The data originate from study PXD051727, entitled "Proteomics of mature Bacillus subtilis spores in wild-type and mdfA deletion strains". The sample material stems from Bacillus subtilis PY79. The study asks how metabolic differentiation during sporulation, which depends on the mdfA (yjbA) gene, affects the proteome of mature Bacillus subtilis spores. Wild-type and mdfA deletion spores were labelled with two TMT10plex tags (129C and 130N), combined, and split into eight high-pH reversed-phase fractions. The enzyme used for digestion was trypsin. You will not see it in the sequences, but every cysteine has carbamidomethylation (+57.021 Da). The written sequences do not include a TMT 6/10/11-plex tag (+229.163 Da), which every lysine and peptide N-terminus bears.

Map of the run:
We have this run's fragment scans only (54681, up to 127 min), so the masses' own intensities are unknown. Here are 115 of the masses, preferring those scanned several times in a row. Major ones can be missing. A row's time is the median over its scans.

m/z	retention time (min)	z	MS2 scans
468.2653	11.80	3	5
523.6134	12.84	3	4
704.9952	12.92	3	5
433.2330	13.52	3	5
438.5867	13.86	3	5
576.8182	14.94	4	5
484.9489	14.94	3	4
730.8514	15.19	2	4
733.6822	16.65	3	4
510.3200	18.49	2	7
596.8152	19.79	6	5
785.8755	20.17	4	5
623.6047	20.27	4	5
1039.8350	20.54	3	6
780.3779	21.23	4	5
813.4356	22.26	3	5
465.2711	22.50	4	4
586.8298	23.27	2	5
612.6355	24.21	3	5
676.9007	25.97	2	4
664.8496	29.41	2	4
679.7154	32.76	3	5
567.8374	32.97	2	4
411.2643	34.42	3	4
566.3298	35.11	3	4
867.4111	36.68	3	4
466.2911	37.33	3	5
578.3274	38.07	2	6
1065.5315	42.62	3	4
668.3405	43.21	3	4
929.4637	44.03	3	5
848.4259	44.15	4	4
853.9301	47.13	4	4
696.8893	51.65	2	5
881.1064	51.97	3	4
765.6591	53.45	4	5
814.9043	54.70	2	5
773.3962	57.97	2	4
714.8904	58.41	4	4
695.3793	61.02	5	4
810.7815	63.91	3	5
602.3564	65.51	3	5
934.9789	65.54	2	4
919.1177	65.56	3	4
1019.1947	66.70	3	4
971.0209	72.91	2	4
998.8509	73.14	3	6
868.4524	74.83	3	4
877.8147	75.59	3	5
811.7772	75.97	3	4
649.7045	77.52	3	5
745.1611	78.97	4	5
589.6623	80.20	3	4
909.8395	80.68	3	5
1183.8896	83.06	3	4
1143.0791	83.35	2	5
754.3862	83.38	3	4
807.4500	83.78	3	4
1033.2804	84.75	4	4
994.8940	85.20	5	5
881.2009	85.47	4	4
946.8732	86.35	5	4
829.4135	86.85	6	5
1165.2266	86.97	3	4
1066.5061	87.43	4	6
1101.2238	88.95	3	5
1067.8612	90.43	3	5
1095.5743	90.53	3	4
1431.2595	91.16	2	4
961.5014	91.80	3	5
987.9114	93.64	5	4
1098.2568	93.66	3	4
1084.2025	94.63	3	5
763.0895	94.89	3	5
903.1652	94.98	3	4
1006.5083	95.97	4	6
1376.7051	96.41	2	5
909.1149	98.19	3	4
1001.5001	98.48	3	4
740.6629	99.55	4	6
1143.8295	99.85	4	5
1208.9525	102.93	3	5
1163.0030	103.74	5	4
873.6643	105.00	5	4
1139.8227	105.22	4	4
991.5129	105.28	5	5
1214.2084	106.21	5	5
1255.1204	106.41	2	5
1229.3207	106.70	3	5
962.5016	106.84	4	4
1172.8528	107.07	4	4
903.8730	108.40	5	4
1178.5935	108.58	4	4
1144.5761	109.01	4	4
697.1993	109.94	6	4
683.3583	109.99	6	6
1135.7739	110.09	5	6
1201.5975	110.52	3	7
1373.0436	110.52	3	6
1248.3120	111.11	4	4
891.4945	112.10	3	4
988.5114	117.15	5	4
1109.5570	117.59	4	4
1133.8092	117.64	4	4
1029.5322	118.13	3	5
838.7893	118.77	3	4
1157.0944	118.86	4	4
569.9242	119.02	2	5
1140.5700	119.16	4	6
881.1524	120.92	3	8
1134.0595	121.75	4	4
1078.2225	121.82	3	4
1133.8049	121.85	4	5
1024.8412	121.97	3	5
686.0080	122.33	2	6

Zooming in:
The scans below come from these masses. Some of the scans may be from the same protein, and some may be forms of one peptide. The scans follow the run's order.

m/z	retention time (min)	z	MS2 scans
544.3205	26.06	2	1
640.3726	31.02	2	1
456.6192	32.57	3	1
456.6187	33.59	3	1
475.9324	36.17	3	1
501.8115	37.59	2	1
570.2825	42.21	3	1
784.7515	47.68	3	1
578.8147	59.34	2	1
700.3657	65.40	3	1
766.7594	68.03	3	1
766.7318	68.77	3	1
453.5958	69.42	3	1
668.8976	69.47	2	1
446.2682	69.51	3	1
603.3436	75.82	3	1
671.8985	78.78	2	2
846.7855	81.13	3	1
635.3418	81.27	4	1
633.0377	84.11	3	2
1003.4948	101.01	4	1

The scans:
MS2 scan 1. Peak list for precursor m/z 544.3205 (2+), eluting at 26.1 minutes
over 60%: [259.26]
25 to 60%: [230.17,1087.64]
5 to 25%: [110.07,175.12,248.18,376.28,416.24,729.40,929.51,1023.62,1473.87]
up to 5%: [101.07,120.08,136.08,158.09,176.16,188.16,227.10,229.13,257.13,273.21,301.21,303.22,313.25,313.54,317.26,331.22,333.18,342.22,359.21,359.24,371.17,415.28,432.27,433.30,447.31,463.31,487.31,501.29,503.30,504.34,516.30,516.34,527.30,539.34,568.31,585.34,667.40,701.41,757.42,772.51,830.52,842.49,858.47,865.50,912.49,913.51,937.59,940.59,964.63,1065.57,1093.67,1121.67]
Possible sequences:
1. TTAPEIAR (90%)
From: Probable cysteine synthase (ytkP, O34476)
Identified fragments: 158.09 y1-NH3 | 175.12 y1 | 229.13 y2-NH3 | 230.17 intact tag | 303.22 a1 | 331.22 b1 | 342.22 y3-NH3 | 359.24 y3 | 432.27 b2 | 503.30 b3 | 568.31 y5-NH3 | 585.34 y5 | 701.41 a5 | 729.40 b5 | 757.42 y7 | 842.49 b6 | 1087.64 precursor

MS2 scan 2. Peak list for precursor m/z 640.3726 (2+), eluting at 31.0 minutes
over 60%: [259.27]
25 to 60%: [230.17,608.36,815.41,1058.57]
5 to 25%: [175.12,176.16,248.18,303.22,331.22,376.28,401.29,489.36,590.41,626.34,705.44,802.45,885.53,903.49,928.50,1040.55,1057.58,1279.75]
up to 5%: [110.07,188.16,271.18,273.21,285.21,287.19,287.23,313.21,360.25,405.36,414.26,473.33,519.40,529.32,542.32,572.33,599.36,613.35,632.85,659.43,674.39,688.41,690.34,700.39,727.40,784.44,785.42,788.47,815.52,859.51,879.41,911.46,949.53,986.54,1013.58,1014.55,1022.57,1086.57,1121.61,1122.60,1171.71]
Possible sequences:
1. TPM[+15.9949]N[+0.9840]TLK (99%)
From: Carboxylesterase (est, O32232)
Identified fragments: 230.17 intact tag | 303.22 a1 | 331.22 b1 | 376.28 y1 | 489.36 y2 | 590.41 y3 | 626.34 b4-CH4SO | 688.41 y4-NH3 | 690.34 b4 | 705.44 y4 | 788.47 y5-CH4SO | 885.53 y6-CH4SO | 949.53 y6 | 1279.75 precursor

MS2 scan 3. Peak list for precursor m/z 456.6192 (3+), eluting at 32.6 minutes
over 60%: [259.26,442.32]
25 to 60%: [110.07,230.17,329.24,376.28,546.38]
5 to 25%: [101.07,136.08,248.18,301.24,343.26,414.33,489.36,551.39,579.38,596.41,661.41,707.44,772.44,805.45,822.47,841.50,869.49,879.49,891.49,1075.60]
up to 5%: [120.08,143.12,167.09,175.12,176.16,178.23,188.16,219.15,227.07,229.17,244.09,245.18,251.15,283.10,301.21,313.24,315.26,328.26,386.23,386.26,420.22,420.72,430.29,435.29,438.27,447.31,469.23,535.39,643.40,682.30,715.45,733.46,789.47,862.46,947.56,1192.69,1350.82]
Possible sequences:
1. VIHQDGIK (99%)
From: 4-deoxy-L-threo-5-hexosulose-uronate ketol-isomerase (kduI, P50843)
Identified fragments: 101.07 immonium Q | 110.07 immonium H | 230.17 intact tag | 244.09 int. QD | 245.18 y2 2+ | 251.15 int. IH | 301.24 a1 | 329.24 b1 | 376.28 y1 | 386.23 y5-H2O 2+ | 414.33 a2 | 442.32 b2 | 489.36 y2 | 546.38 y3 | 551.39 a3 | 579.38 b3 | 643.40 y4-H2O | 661.41 y4 | 707.44 b4 | 772.44 y5-NH3 | 789.47 y5 | 805.45 b5-NH3 | 822.47 b5 | 862.46 b6-NH3 | 879.49 b6

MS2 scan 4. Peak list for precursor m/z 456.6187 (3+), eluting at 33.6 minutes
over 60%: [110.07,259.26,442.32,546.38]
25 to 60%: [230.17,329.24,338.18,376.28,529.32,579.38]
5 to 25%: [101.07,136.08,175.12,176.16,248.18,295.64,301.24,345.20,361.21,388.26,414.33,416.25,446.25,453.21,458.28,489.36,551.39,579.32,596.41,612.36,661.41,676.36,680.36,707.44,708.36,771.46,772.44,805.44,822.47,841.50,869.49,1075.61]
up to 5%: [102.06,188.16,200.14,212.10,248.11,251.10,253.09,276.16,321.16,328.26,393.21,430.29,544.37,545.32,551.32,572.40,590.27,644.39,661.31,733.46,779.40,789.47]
Same precursor as scan 3. The peaks in common include scan 3's b3, b4, b5, y1, y2, y3, y4 and y5.
Possible sequences:
1. VIHQDGIK (99%)
From: 4-deoxy-L-threo-5-hexosulose-uronate ketol-isomerase (kduI, P50843)
Identified fragments: 101.07 immonium Q | 110.07 immonium H | 230.17 intact tag | 301.24 a1 | 329.24 b1 | 376.28 y1 | 414.33 a2 | 442.32 b2 | 489.36 y2 | 546.38 y3 | 551.39 a3 | 579.38 b3 | 644.39 y4-NH3 | 661.41 y4 | 707.44 b4 | 771.46 y5-H2O | 772.44 y5-NH3 | 789.47 y5 | 805.44 b5-NH3 | 822.47 b5

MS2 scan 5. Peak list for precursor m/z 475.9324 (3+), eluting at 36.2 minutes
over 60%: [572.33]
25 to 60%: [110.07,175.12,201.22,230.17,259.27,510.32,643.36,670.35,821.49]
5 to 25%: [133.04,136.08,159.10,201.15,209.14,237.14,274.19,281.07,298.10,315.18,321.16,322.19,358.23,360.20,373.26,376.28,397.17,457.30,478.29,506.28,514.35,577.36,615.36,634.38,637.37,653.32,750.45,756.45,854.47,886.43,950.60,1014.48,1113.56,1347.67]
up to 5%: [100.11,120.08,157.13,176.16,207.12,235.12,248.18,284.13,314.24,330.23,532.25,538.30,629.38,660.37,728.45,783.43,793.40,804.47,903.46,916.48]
Possible sequences:
1. QVDAICHVVR (99%)
From: Ribosome-binding ATPase YchF (ychF, P37518)
Identified fragments: 110.07 immonium H | 133.04 immonium C(cam) | 175.12 y1 | 209.14 int. HV-CO | 230.17 intact tag | 237.14 int. HV | 274.19 y2 | 298.10 int. CH | 330.23 a1 | 358.23 b1 | 373.26 y3 | 397.17 int. CHV | 457.30 b2 | 510.32 y4 | 572.33 b3 | 615.36 a4 | 643.36 b4 | 653.32 y5-NH3 | 670.35 y5 | 728.45 a5 | 756.45 b5 | 783.43 y6 | 854.47 y7 | 916.48 b6

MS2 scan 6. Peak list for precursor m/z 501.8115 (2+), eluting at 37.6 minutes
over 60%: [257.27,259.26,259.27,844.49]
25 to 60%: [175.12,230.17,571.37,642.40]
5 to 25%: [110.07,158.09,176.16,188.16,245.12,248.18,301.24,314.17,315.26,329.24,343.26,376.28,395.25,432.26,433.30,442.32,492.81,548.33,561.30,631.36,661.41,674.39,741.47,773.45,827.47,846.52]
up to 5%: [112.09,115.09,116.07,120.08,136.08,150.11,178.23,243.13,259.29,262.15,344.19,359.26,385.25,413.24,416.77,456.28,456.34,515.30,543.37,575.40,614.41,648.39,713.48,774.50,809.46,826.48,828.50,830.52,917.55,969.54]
Possible sequences:
1. VLEAVSR (99%)
From: Protein CcdB (ccdB, P45709)
Identified fragments: 112.09 immonium R-NH3 | 158.09 y1-NH3 | 175.12 y1 | 230.17 intact tag | 245.12 y2-NH3 | 262.15 y2 | 301.24 a1 | 314.17 int. LEA | 329.24 b1 | 344.19 y3-NH3 | 413.24 int. LEAV | 432.26 y4 | 442.32 b2 | 492.81 precursor-H2O 2+ | 543.37 a3 | 561.30 y5 | 571.37 b3 | 614.41 a4 | 642.40 b4 | 674.39 y6 | 713.48 a5 | 741.47 b5 | 828.50 b6

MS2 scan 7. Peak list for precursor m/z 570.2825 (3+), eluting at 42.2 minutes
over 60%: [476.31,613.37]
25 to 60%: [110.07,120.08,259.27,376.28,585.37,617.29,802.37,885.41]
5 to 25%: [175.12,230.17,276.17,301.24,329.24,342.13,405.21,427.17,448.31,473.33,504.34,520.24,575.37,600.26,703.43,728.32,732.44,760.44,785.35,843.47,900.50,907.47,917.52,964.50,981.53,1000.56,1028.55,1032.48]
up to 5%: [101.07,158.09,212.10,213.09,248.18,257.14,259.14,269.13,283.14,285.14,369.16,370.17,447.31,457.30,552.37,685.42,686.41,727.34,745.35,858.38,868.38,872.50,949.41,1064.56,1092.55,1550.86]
Possible sequences:
1. VFHFM[+15.9949]GQPDETR (99%)
From: 4-deoxy-L-threo-5-hexosulose-uronate ketol-isomerase (kduI, P50843)
Identified fragments: 101.07 immonium Q | 110.07 immonium H | 120.08 immonium F | 158.09 y1-NH3 | 175.12 y1 | 213.09 int. PD | 230.17 intact tag | 257.14 int. FH-CO | 259.14 y2-NH3 | 276.17 y2 | 283.14 int. GQP | 285.14 int. FH | 301.24 a1 | 329.24 b1 | 342.13 int. PDE | 405.21 y3 | 448.31 a2 | 476.31 b2 | 520.24 y4 | 585.37 a3 | 600.26 y5-NH3 | 613.37 b3 | 617.29 y5 | 727.34 y6-H2O | 728.32 y6-NH3 | 732.44 a4 | 745.35 y6 | 760.44 b4 | 785.35 y7-NH3 | 802.37 y7 | 843.47 b5-CH4SO | 885.41 y8-CH4SO | 900.50 b6-CH4SO | 907.47 b5 | 949.41 y8 | 964.50 b6 | 1028.55 b7-CH4SO | 1032.48 y9-CH4SO | 1064.56 a7 | 1092.55 b7

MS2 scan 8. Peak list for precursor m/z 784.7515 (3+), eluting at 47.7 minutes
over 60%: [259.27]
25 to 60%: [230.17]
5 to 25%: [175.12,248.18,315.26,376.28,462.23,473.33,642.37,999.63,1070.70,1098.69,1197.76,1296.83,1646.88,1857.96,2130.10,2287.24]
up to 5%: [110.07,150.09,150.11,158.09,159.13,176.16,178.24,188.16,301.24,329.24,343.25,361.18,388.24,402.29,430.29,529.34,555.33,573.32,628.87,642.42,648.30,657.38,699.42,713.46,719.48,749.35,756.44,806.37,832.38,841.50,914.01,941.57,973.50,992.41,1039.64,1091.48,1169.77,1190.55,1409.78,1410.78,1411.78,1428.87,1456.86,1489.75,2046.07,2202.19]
Possible sequences:
1. LSPDKVVVCM[+15.9949]TADTGER (99%)
From: Probable cysteine synthase (ytkP, O34476)
Identified fragments: 158.09 y1-NH3 | 175.12 y1 | 230.17 intact tag | 315.26 a1 | 343.25 b1 | 361.18 y3 | 402.29 a2 | 430.29 b2 | 462.23 y4 | 642.37 b4 | 648.30 y6 | 657.38 int. SPDK | 749.35 y7 | 832.38 y8-CH4SO | 992.41 y9-CH4SO | 999.63 b5 | 1070.70 a6 | 1091.48 y10-CH4SO | 1098.69 b6 | 1169.77 a7 | 1190.55 y11-CH4SO | 1197.76 b7 | 1296.83 b8 | 1428.87 a9 | 1456.86 b9 | 1646.88 y13-CH4SO

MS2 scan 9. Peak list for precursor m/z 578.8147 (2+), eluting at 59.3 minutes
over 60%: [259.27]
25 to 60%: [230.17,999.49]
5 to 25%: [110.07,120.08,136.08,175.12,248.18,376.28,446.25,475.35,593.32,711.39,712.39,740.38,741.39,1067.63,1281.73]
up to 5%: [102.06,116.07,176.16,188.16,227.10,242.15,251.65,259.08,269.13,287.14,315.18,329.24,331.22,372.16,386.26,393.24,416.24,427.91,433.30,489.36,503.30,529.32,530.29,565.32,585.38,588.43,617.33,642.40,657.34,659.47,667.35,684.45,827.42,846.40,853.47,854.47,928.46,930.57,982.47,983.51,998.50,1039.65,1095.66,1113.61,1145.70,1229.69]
Possible sequences:
1. TDFFLER (99%)
From: 4-deoxy-L-threo-5-hexosulose-uronate ketol-isomerase (kduI, P50843)
Identified fragments: 102.06 immonium E | 120.08 immonium F | 175.12 y1 | 230.17 intact tag | 287.14 y2-NH3 | 331.22 b1 | 446.25 b2 | 565.32 a3 | 593.32 b3 | 711.39 y5 | 712.39 a4 | 740.38 b4 | 853.47 b5

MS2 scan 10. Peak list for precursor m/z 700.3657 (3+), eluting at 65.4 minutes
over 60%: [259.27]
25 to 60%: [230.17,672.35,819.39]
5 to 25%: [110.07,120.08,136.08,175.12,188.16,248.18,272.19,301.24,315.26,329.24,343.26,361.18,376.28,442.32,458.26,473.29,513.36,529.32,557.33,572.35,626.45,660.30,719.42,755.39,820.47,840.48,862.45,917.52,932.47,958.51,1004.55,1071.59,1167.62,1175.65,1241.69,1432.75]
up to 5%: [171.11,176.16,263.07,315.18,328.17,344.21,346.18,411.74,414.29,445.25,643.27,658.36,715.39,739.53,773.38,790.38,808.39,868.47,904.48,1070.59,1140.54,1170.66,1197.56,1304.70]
Possible sequences:
1. NNVDM[+15.9949]IYSPTFVVQAR (99%)
From: Carboxylesterase (est, O32232)
Identified fragments: 120.08 immonium F | 136.08 immonium Y | 175.12 y1 | 230.17 intact tag | 328.17 int. PTF-H2O | 344.21 b1 | 346.18 int. PTF | 445.25 int. PTFV | 458.26 b2 | 473.29 y4 | 557.33 b3 | 572.35 y5 | 672.35 b4 | 719.42 y6 | 755.39 b5-CH4SO | 819.39 b5 | 820.47 y7 | 868.47 b6-CH4SO | 904.48 a6 | 917.52 y8 | 932.47 b6 | 1004.55 y9 | 1167.62 y10

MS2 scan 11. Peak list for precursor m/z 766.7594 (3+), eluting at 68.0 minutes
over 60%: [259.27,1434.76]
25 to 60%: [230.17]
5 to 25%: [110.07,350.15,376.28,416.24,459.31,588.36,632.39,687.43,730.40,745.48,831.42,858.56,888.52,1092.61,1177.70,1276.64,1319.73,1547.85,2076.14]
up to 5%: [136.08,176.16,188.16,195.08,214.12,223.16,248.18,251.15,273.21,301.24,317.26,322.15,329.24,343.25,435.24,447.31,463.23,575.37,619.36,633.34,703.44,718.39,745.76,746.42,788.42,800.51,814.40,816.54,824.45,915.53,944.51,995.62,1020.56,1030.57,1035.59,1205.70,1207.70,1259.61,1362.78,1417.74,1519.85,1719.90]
Possible sequences:
1. ADKDFGLNDIVEM[+15.9949]K (99%)
From: Uncharacterized protein YyzM (yyzM, C0H3V8)
Identified fragments: 230.17 intact tag | 273.21 a1 | 376.28 y1 | 416.24 b2 | 459.31 y2-CH4SO | 588.36 y3-CH4SO | 687.43 y4-CH4SO | 800.51 y5-CH4SO | 888.52 b4 | 915.53 y6-CH4SO | 1035.59 b5 | 1092.61 b6 | 1177.70 a7 | 1205.70 b7 | 1319.73 b8 | 1417.74 b9-NH3 | 1434.76 b9 | 1519.85 a10 | 1547.85 b10

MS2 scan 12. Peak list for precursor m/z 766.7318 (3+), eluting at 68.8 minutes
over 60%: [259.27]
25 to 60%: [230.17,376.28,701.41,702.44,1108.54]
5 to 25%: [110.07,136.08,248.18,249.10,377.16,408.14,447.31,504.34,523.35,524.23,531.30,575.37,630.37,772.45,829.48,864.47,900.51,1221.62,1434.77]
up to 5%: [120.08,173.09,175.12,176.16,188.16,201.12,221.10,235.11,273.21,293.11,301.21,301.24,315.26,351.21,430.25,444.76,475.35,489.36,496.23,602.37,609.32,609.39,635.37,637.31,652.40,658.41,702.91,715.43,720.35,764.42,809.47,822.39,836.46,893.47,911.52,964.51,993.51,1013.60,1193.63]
Possible sequences:
1. AETVAYEDLLAGGGM[+15.9949]AGAK (90%)
From: Ribosome-binding ATPase YchF (ychF, P37518)
Identified fragments: 136.08 immonium Y | 201.12 int. TV | 230.17 intact tag | 235.11 int. AY | 273.21 a1 | 293.11 int. YE | 301.21 b1 | 376.28 y1 | 408.14 int. YED | 430.25 b2 | 447.31 y2 | 504.34 y3 | 531.30 b3 | 575.37 y4 | 602.37 a4 | 630.37 b4 | 658.41 y5-CH4SO | 701.41 b5 | 715.43 y6-CH4SO | 772.45 y7-CH4SO | 829.48 y8-CH4SO | 836.46 y7 | 864.47 b6 | 893.47 y8 | 900.51 y9-CH4SO | 964.51 y9 | 993.51 b7 | 1013.60 y10-CH4SO | 1108.54 b8 | 1193.63 a9 | 1221.62 b9

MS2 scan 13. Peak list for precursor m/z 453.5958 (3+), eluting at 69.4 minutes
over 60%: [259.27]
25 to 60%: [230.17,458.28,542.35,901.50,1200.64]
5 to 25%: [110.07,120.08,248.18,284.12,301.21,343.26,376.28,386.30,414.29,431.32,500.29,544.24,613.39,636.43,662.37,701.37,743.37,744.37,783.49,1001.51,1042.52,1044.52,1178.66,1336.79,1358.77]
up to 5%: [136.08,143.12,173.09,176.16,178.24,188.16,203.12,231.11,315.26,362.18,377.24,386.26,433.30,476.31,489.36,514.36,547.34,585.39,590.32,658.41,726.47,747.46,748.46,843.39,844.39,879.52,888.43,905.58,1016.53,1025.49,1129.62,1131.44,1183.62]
Possible sequences:
1. LDAGDFLK + a sodium ion in place of a proton (+21.982 Da) (site open) (90%)
From: 4-deoxy-L-threo-5-hexosulose-uronate ketol-isomerase (kduI, P50843)
Identified fragments: 120.08 immonium F | 230.17 intact tag | 315.26 a1 | 343.26 b1 | 376.28 y1 | 458.28 b2 | 489.36 y2 | 636.43 y3 | 901.50 y6 | 1016.53 y7 | 1358.77 precursor

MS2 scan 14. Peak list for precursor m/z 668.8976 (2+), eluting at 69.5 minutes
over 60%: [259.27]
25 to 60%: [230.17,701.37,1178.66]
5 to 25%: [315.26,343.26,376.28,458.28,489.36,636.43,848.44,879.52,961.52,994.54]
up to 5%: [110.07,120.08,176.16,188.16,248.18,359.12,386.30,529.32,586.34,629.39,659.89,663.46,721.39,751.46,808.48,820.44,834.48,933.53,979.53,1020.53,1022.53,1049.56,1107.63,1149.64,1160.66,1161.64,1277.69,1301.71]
Against scan 13, the neutral mass is about 21.98 Da lighter. The peaks in common include that scan's b1, b2, y1, y2 and y3. Shifted by that mass: scan 13's y6 to 879.52, y7 to 994.54.
Possible sequences:
1. LDAGDFLK (99%)
From: 4-deoxy-L-threo-5-hexosulose-uronate ketol-isomerase (kduI, P50843)
Identified fragments: 120.08 immonium F | 230.17 intact tag | 315.26 a1 | 343.26 b1 | 359.12 int. DAGD | 376.28 y1 | 458.28 b2 | 489.36 y2 | 529.32 b3 | 586.34 b4 | 636.43 y3 | 659.89 precursor-H2O 2+ | 701.37 b5 | 751.46 y4 | 808.48 y5 | 820.44 a6 | 848.44 b6 | 879.52 y6 | 933.53 a7 | 961.52 b7 | 994.54 y7

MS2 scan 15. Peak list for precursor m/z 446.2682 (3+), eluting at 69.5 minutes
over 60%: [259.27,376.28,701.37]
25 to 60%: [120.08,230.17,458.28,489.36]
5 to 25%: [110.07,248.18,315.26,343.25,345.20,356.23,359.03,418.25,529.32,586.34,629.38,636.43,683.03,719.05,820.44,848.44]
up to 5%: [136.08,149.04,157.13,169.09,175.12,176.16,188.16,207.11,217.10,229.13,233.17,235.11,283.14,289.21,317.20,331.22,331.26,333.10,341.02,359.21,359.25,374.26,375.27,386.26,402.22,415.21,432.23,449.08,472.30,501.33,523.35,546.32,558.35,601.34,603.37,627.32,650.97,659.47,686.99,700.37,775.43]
Same neutral mass as scan 14, at another charge and at about the same time. The peaks in common include scan 14's b2, b3, b4, b5, b6, y1, y2 and y3.
Possible sequences:
1. LDAGDFLK (99%)
From: 4-deoxy-L-threo-5-hexosulose-uronate ketol-isomerase (kduI, P50843)
Identified fragments: 120.08 immonium F | 230.17 intact tag | 315.26 a1 | 343.25 b1 | 359.25 y1-NH3 | 376.28 y1 | 458.28 b2 | 489.36 y2 | 501.33 a3 | 529.32 b3 | 558.35 a4 | 586.34 b4 | 636.43 y3 | 701.37 b5 | 820.44 a6 | 848.44 b6

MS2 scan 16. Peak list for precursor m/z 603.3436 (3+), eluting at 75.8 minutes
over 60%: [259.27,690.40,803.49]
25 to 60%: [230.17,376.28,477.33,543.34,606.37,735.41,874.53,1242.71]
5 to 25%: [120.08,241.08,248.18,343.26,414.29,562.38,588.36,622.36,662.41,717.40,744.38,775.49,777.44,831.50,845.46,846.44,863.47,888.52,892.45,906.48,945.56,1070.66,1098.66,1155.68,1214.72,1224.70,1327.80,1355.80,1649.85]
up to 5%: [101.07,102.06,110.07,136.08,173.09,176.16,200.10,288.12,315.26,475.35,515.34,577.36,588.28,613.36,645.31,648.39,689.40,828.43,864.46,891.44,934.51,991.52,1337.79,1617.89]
Possible sequences:
1. LAEFLAAQEETK (99%)
From: Putative teichuronic acid biosynthesis glycosyltransferase TuaH (tuaH, O32267)
Identified fragments: 101.07 immonium Q | 102.06 immonium E | 120.08 immonium F | 200.10 int. AQ | 230.17 intact tag | 315.26 a1 | 343.26 b1 | 376.28 y1 | 414.29 b2 | 477.33 y2 | 515.34 a3 | 543.34 b3 | 588.36 y3-H2O | 606.37 y3 | 662.41 a4 | 690.40 b4 | 717.40 y4-H2O | 735.41 y4 | 775.49 a5 | 803.49 b5 | 845.46 y5-H2O | 846.44 y5-NH3 | 863.47 y5 | 874.53 b6 | 934.51 y6 | 945.56 b7

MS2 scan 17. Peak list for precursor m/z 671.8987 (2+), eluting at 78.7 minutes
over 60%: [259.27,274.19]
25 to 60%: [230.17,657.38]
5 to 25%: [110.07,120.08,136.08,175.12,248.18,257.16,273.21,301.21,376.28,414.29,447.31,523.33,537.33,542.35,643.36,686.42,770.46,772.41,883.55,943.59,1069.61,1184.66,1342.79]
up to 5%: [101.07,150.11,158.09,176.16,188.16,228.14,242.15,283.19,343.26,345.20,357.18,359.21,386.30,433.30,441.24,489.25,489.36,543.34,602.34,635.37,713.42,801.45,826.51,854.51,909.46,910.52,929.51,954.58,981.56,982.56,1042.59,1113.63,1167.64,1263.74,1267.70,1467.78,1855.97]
Possible sequences:
1. ALQDLIADVR (99%)
From: Carboxylesterase (est, O32232)
Identified fragments: 101.07 immonium Q | 158.09 y1-NH3 | 175.12 y1 | 230.17 intact tag | 257.16 y2-NH3 | 273.21 a1 | 274.19 y2 | 301.21 b1 | 357.18 int. LQD | 386.30 a2 | 414.29 b2 | 542.35 b3 | 657.38 b4 | 686.42 y6 | 770.46 b5 | 801.45 y7 | 883.55 b6 | 929.51 y8 | 954.58 b7 | 1042.59 y9 | 1069.61 b8 | 1342.79 precursor

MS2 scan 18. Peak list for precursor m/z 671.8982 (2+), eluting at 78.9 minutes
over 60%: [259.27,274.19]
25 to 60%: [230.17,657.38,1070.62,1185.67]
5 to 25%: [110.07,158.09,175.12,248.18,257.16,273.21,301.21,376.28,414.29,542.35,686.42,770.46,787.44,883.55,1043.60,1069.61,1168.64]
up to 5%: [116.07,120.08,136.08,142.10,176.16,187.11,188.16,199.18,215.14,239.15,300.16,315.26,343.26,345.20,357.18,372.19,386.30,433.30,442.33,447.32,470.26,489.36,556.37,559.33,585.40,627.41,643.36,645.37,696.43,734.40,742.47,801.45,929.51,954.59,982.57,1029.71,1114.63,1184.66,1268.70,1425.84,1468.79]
The same precursor as scan 17 and at about the same time. The peaks in common include that scan's b6, b7, b8, y1, y2, y6, y7 and y8.
Possible sequences:
1. ALQDLIADVR (99%)
From: Carboxylesterase (est, O32232)
Identified fragments: 158.09 y1-NH3 | 175.12 y1 | 230.17 intact tag | 257.16 y2-NH3 | 273.21 a1 | 274.19 y2 | 300.16 int. IAD | 301.21 b1 | 357.18 int. LQD | 372.19 y3-NH3 | 386.30 a2 | 414.29 b2 | 470.26 int. LQDL | 542.35 b3 | 657.38 b4 | 686.42 y6 | 742.47 a5 | 770.46 b5 | 801.45 y7 | 883.55 b6 | 929.51 y8 | 954.59 b7 | 1069.61 b8

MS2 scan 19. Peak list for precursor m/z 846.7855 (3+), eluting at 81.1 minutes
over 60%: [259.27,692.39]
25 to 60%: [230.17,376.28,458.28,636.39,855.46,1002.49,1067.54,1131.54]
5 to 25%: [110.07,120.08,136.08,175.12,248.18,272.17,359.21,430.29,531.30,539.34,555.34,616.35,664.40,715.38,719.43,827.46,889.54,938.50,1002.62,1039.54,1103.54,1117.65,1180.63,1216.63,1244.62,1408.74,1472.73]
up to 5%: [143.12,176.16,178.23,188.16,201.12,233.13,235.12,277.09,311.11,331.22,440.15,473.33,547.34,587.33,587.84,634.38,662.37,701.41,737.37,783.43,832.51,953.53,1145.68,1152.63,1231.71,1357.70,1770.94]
Possible sequences:
1. EVPHYM[+15.9949]ELIDIGIM[+15.9949]PYK (99%)
From: Putative teichuronic acid biosynthesis glycosyltransferase TuaH (tuaH, O32267)
Identified fragments: 110.07 immonium H | 136.08 immonium Y | 230.17 intact tag | 235.12 int. PH | 277.09 int. M[+15.9949]E | 311.11 int. YM[+15.9949] | 331.22 a1 | 359.21 b1 | 376.28 y1 | 430.29 a2 | 440.15 int. YM[+15.9949]E | 458.28 b2 | 539.34 y2 | 555.34 b3 | 636.39 y3 | 664.40 a4 | 692.39 b4 | 719.43 y4-CH4SO | 783.43 y4 | 827.46 a5 | 832.51 y5-CH4SO | 855.46 b5 | 889.54 y6-CH4SO | 938.50 b6-CH4SO | 953.53 y6 | 1002.49 b6 | 1002.62 y7-CH4SO | 1067.54 b7-CH4SO | 1103.54 a7 | 1117.65 y8-CH4SO | 1131.54 b7 | 1216.63 a8 | 1244.62 b8 | 1357.70 b9 | 1408.74 b10-CH4SO | 1472.73 b10

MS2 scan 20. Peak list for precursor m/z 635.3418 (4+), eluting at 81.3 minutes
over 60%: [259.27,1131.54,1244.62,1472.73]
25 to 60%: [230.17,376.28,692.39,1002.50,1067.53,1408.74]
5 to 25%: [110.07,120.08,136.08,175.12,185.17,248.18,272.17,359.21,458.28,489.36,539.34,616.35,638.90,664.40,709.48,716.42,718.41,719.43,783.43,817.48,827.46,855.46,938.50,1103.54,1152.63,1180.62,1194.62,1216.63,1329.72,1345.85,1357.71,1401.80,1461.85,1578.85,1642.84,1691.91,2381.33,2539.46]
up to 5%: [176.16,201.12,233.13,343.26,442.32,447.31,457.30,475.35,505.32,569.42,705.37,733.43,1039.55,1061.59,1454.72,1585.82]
The same neutral mass as scan 19, in a different charge state and at about the same time. Recurring here: that scan's b6, b7, b8, b9, b10, y1, y2 and y4.
Possible sequences:
1. EVPHYM[+15.9949]ELIDIGIM[+15.9949]PYK (99%)
From: Putative teichuronic acid biosynthesis glycosyltransferase TuaH (tuaH, O32267)
Identified fragments: 110.07 immonium H | 136.08 immonium Y | 230.17 intact tag | 359.21 b1 | 376.28 y1 | 458.28 b2 | 539.34 y2 | 664.40 a4 | 692.39 b4 | 719.43 y4-CH4SO | 783.43 y4 | 827.46 a5 | 855.46 b5 | 938.50 b6-CH4SO | 1002.50 b6 | 1067.53 b7-CH4SO | 1103.54 a7 | 1131.54 b7 | 1180.62 b8-CH4SO | 1216.63 a8 | 1244.62 b8 | 1329.72 a9 | 1357.71 b9 | 1408.74 b10-CH4SO | 1454.72 b10-H2O | 1472.73 b10 | 1578.85 b12-CH4SO | 1585.82 b11 | 1642.84 b12

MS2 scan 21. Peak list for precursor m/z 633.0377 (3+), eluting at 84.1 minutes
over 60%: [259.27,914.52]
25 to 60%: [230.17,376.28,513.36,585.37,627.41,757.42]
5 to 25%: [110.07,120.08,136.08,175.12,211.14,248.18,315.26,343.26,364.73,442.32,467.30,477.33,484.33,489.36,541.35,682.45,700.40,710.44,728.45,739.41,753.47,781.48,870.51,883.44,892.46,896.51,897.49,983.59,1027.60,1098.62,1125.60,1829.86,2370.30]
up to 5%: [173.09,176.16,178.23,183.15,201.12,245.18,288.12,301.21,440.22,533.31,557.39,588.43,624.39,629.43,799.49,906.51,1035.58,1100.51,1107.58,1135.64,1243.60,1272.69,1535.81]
Possible sequences:
1. IVANTADLIGDTPLVR (99%)
From: Probable cysteine synthase (ytkP, O34476)
Identified fragments: 173.09 int. TA | 175.12 y1 | 183.15 int. PL-CO | 211.14 int. PL | 230.17 intact tag | 288.12 int. TAD | 315.26 a1 | 343.26 b1 | 442.32 b2 | 467.30 y4-NH3 | 484.33 y4 | 513.36 b3 | 585.37 y5 | 627.41 b4 | 700.40 y6 | 710.44 b5-H2O | 728.45 b5 | 739.41 y7-H2O | 757.42 y7 | 781.48 b6-H2O | 799.49 b6 | 870.51 y8 | 896.51 b7-H2O | 897.49 b7-NH3 | 914.52 b7 | 983.59 y9 | 1027.60 b8 | 1098.62 y10

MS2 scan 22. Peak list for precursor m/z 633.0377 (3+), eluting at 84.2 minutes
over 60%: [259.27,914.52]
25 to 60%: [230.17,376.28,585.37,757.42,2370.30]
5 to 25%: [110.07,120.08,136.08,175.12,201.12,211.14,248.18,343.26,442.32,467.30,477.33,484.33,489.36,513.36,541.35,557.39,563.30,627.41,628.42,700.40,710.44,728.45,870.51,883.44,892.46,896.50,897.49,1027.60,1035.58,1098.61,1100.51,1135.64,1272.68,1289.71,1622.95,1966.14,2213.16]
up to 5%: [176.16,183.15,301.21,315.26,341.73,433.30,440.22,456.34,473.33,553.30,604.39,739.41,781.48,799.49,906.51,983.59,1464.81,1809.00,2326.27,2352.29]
Same precursor as scan 21 and at about the same time. The peaks in common include scan 21's y1, y4, y5, y6, y7, y8, y9 and y10.
Possible sequences:
1. IVANTADLIGDTPLVR (99%)
From: Probable cysteine synthase (ytkP, O34476)
Identified fragments: 175.12 y1 | 183.15 int. PL-CO | 211.14 int. PL | 230.17 intact tag | 315.26 a1 | 343.26 b1 | 442.32 b2 | 467.30 y4-NH3 | 484.33 y4 | 513.36 b3 | 585.37 y5 | 627.41 b4 | 700.40 y6 | 710.44 b5-H2O | 728.45 b5 | 739.41 y7-H2O | 757.42 y7 | 781.48 b6-H2O | 799.49 b6 | 870.51 y8 | 896.50 b7-H2O | 897.49 b7-NH3 | 914.52 b7 | 983.59 y9 | 1027.60 b8 | 1098.61 y10

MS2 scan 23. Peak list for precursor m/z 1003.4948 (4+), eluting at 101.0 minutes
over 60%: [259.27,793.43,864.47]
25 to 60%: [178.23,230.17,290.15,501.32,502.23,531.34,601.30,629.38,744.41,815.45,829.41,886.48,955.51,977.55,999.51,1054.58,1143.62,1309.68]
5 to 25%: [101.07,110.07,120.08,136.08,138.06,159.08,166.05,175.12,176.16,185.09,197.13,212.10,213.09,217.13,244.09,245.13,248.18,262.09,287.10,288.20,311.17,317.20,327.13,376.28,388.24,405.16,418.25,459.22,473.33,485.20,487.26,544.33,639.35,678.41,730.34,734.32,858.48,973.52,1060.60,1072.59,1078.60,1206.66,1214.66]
Possible sequences:
1. STLFNAITQAGAESANYPFCTIDPNVGIVEVPDDR (90%)
From: Ribosome-binding ATPase YchF (ychF, P37518)
Identified fragments: 101.07 immonium Q | 120.08 immonium F | 136.08 immonium Y | 175.12 y1 | 230.17 intact tag | 290.15 y2 | 311.17 int. PNV | 317.20 b1 | 327.13 int. DPN | 405.16 int. PFC | 418.25 b2 | 485.20 y4-NH3 | 502.23 y4 | 531.34 b3 | 601.30 y5 | 678.41 b4 | 730.34 y6 | 734.32 int. PFCTID | 829.41 y7 | 999.51 y9 | 1060.60 b8-NH3 | 1309.68 y12

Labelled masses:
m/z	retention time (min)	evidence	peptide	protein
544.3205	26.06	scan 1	TTAPEIAR	ytkP
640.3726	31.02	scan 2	TPM[+15.9949]N[+0.9840]TLK	est
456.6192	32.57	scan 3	VIHQDGIK	kduI
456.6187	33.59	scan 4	VIHQDGIK	kduI
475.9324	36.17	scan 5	QVDAICHVVR	ychF
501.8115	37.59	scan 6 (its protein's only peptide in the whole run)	VLEAVSR	ccdB (rests on one peptide)
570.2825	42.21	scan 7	VFHFM[+15.9949]GQPDETR	kduI
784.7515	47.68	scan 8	LSPDKVVVCM[+15.9949]TADTGER	ytkP
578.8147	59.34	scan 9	TDFFLER	kduI
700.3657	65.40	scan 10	NNVDM[+15.9949]IYSPTFVVQAR	est
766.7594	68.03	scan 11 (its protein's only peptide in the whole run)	ADKDFGLNDIVEM[+15.9949]K	yyzM (rests on one peptide)
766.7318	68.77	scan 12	AETVAYEDLLAGGGM[+15.9949]AGAK	ychF
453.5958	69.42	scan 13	LDAGDFLK with a sodium ion in place of a proton (+21.982 Da); the site is not settled	kduI
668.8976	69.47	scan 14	LDAGDFLK	kduI
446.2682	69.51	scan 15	LDAGDFLK	kduI
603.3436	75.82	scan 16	LAEFLAAQEETK	tuaH
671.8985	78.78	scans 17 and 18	ALQDLIADVR	est
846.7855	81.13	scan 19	EVPHYM[+15.9949]ELIDIGIM[+15.9949]PYK	tuaH
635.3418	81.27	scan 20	EVPHYM[+15.9949]ELIDIGIM[+15.9949]PYK	tuaH
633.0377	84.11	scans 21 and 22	IVANTADLIGDTPLVR	ytkP
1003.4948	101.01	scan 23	STLFNAITQAGAESANYPFCTIDPNVGIVEVPDDR	ychF

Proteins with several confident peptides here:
- Scans 1, 8, 21 and 22: 3 peptides of Probable cysteine synthase (ytkP, O34476). These scans cover residues 4-19, 158-165 and 285-301 of its 311 residues.
- Scans 2, 10, 17 and 18: 3 peptides of Carboxylesterase (est, O32232). These scans cover residues 158-190 of its 246 residues.
- Scans 3, 4, 7, 9, 13, 14 and 15: 4 peptides of 4-deoxy-L-threo-5-hexosulose-uronate ketol-isomerase (kduI, P50843). These scans cover residues 59-73, 163-170 and 213-224 of its 275 residues.
- Scans 5, 12 and 23: 3 peptides of Ribosome-binding ATPase YchF (ychF, P37518). These scans cover residues 16-50, 96-105 and 322-340 of its 366 residues.
- Scans 16, 19 and 20: 2 peptides of Putative teichuronic acid biosynthesis glycosyltransferase TuaH (tuaH, O32267). These scans cover residues 29-40 and 284-300 of its 397 residues.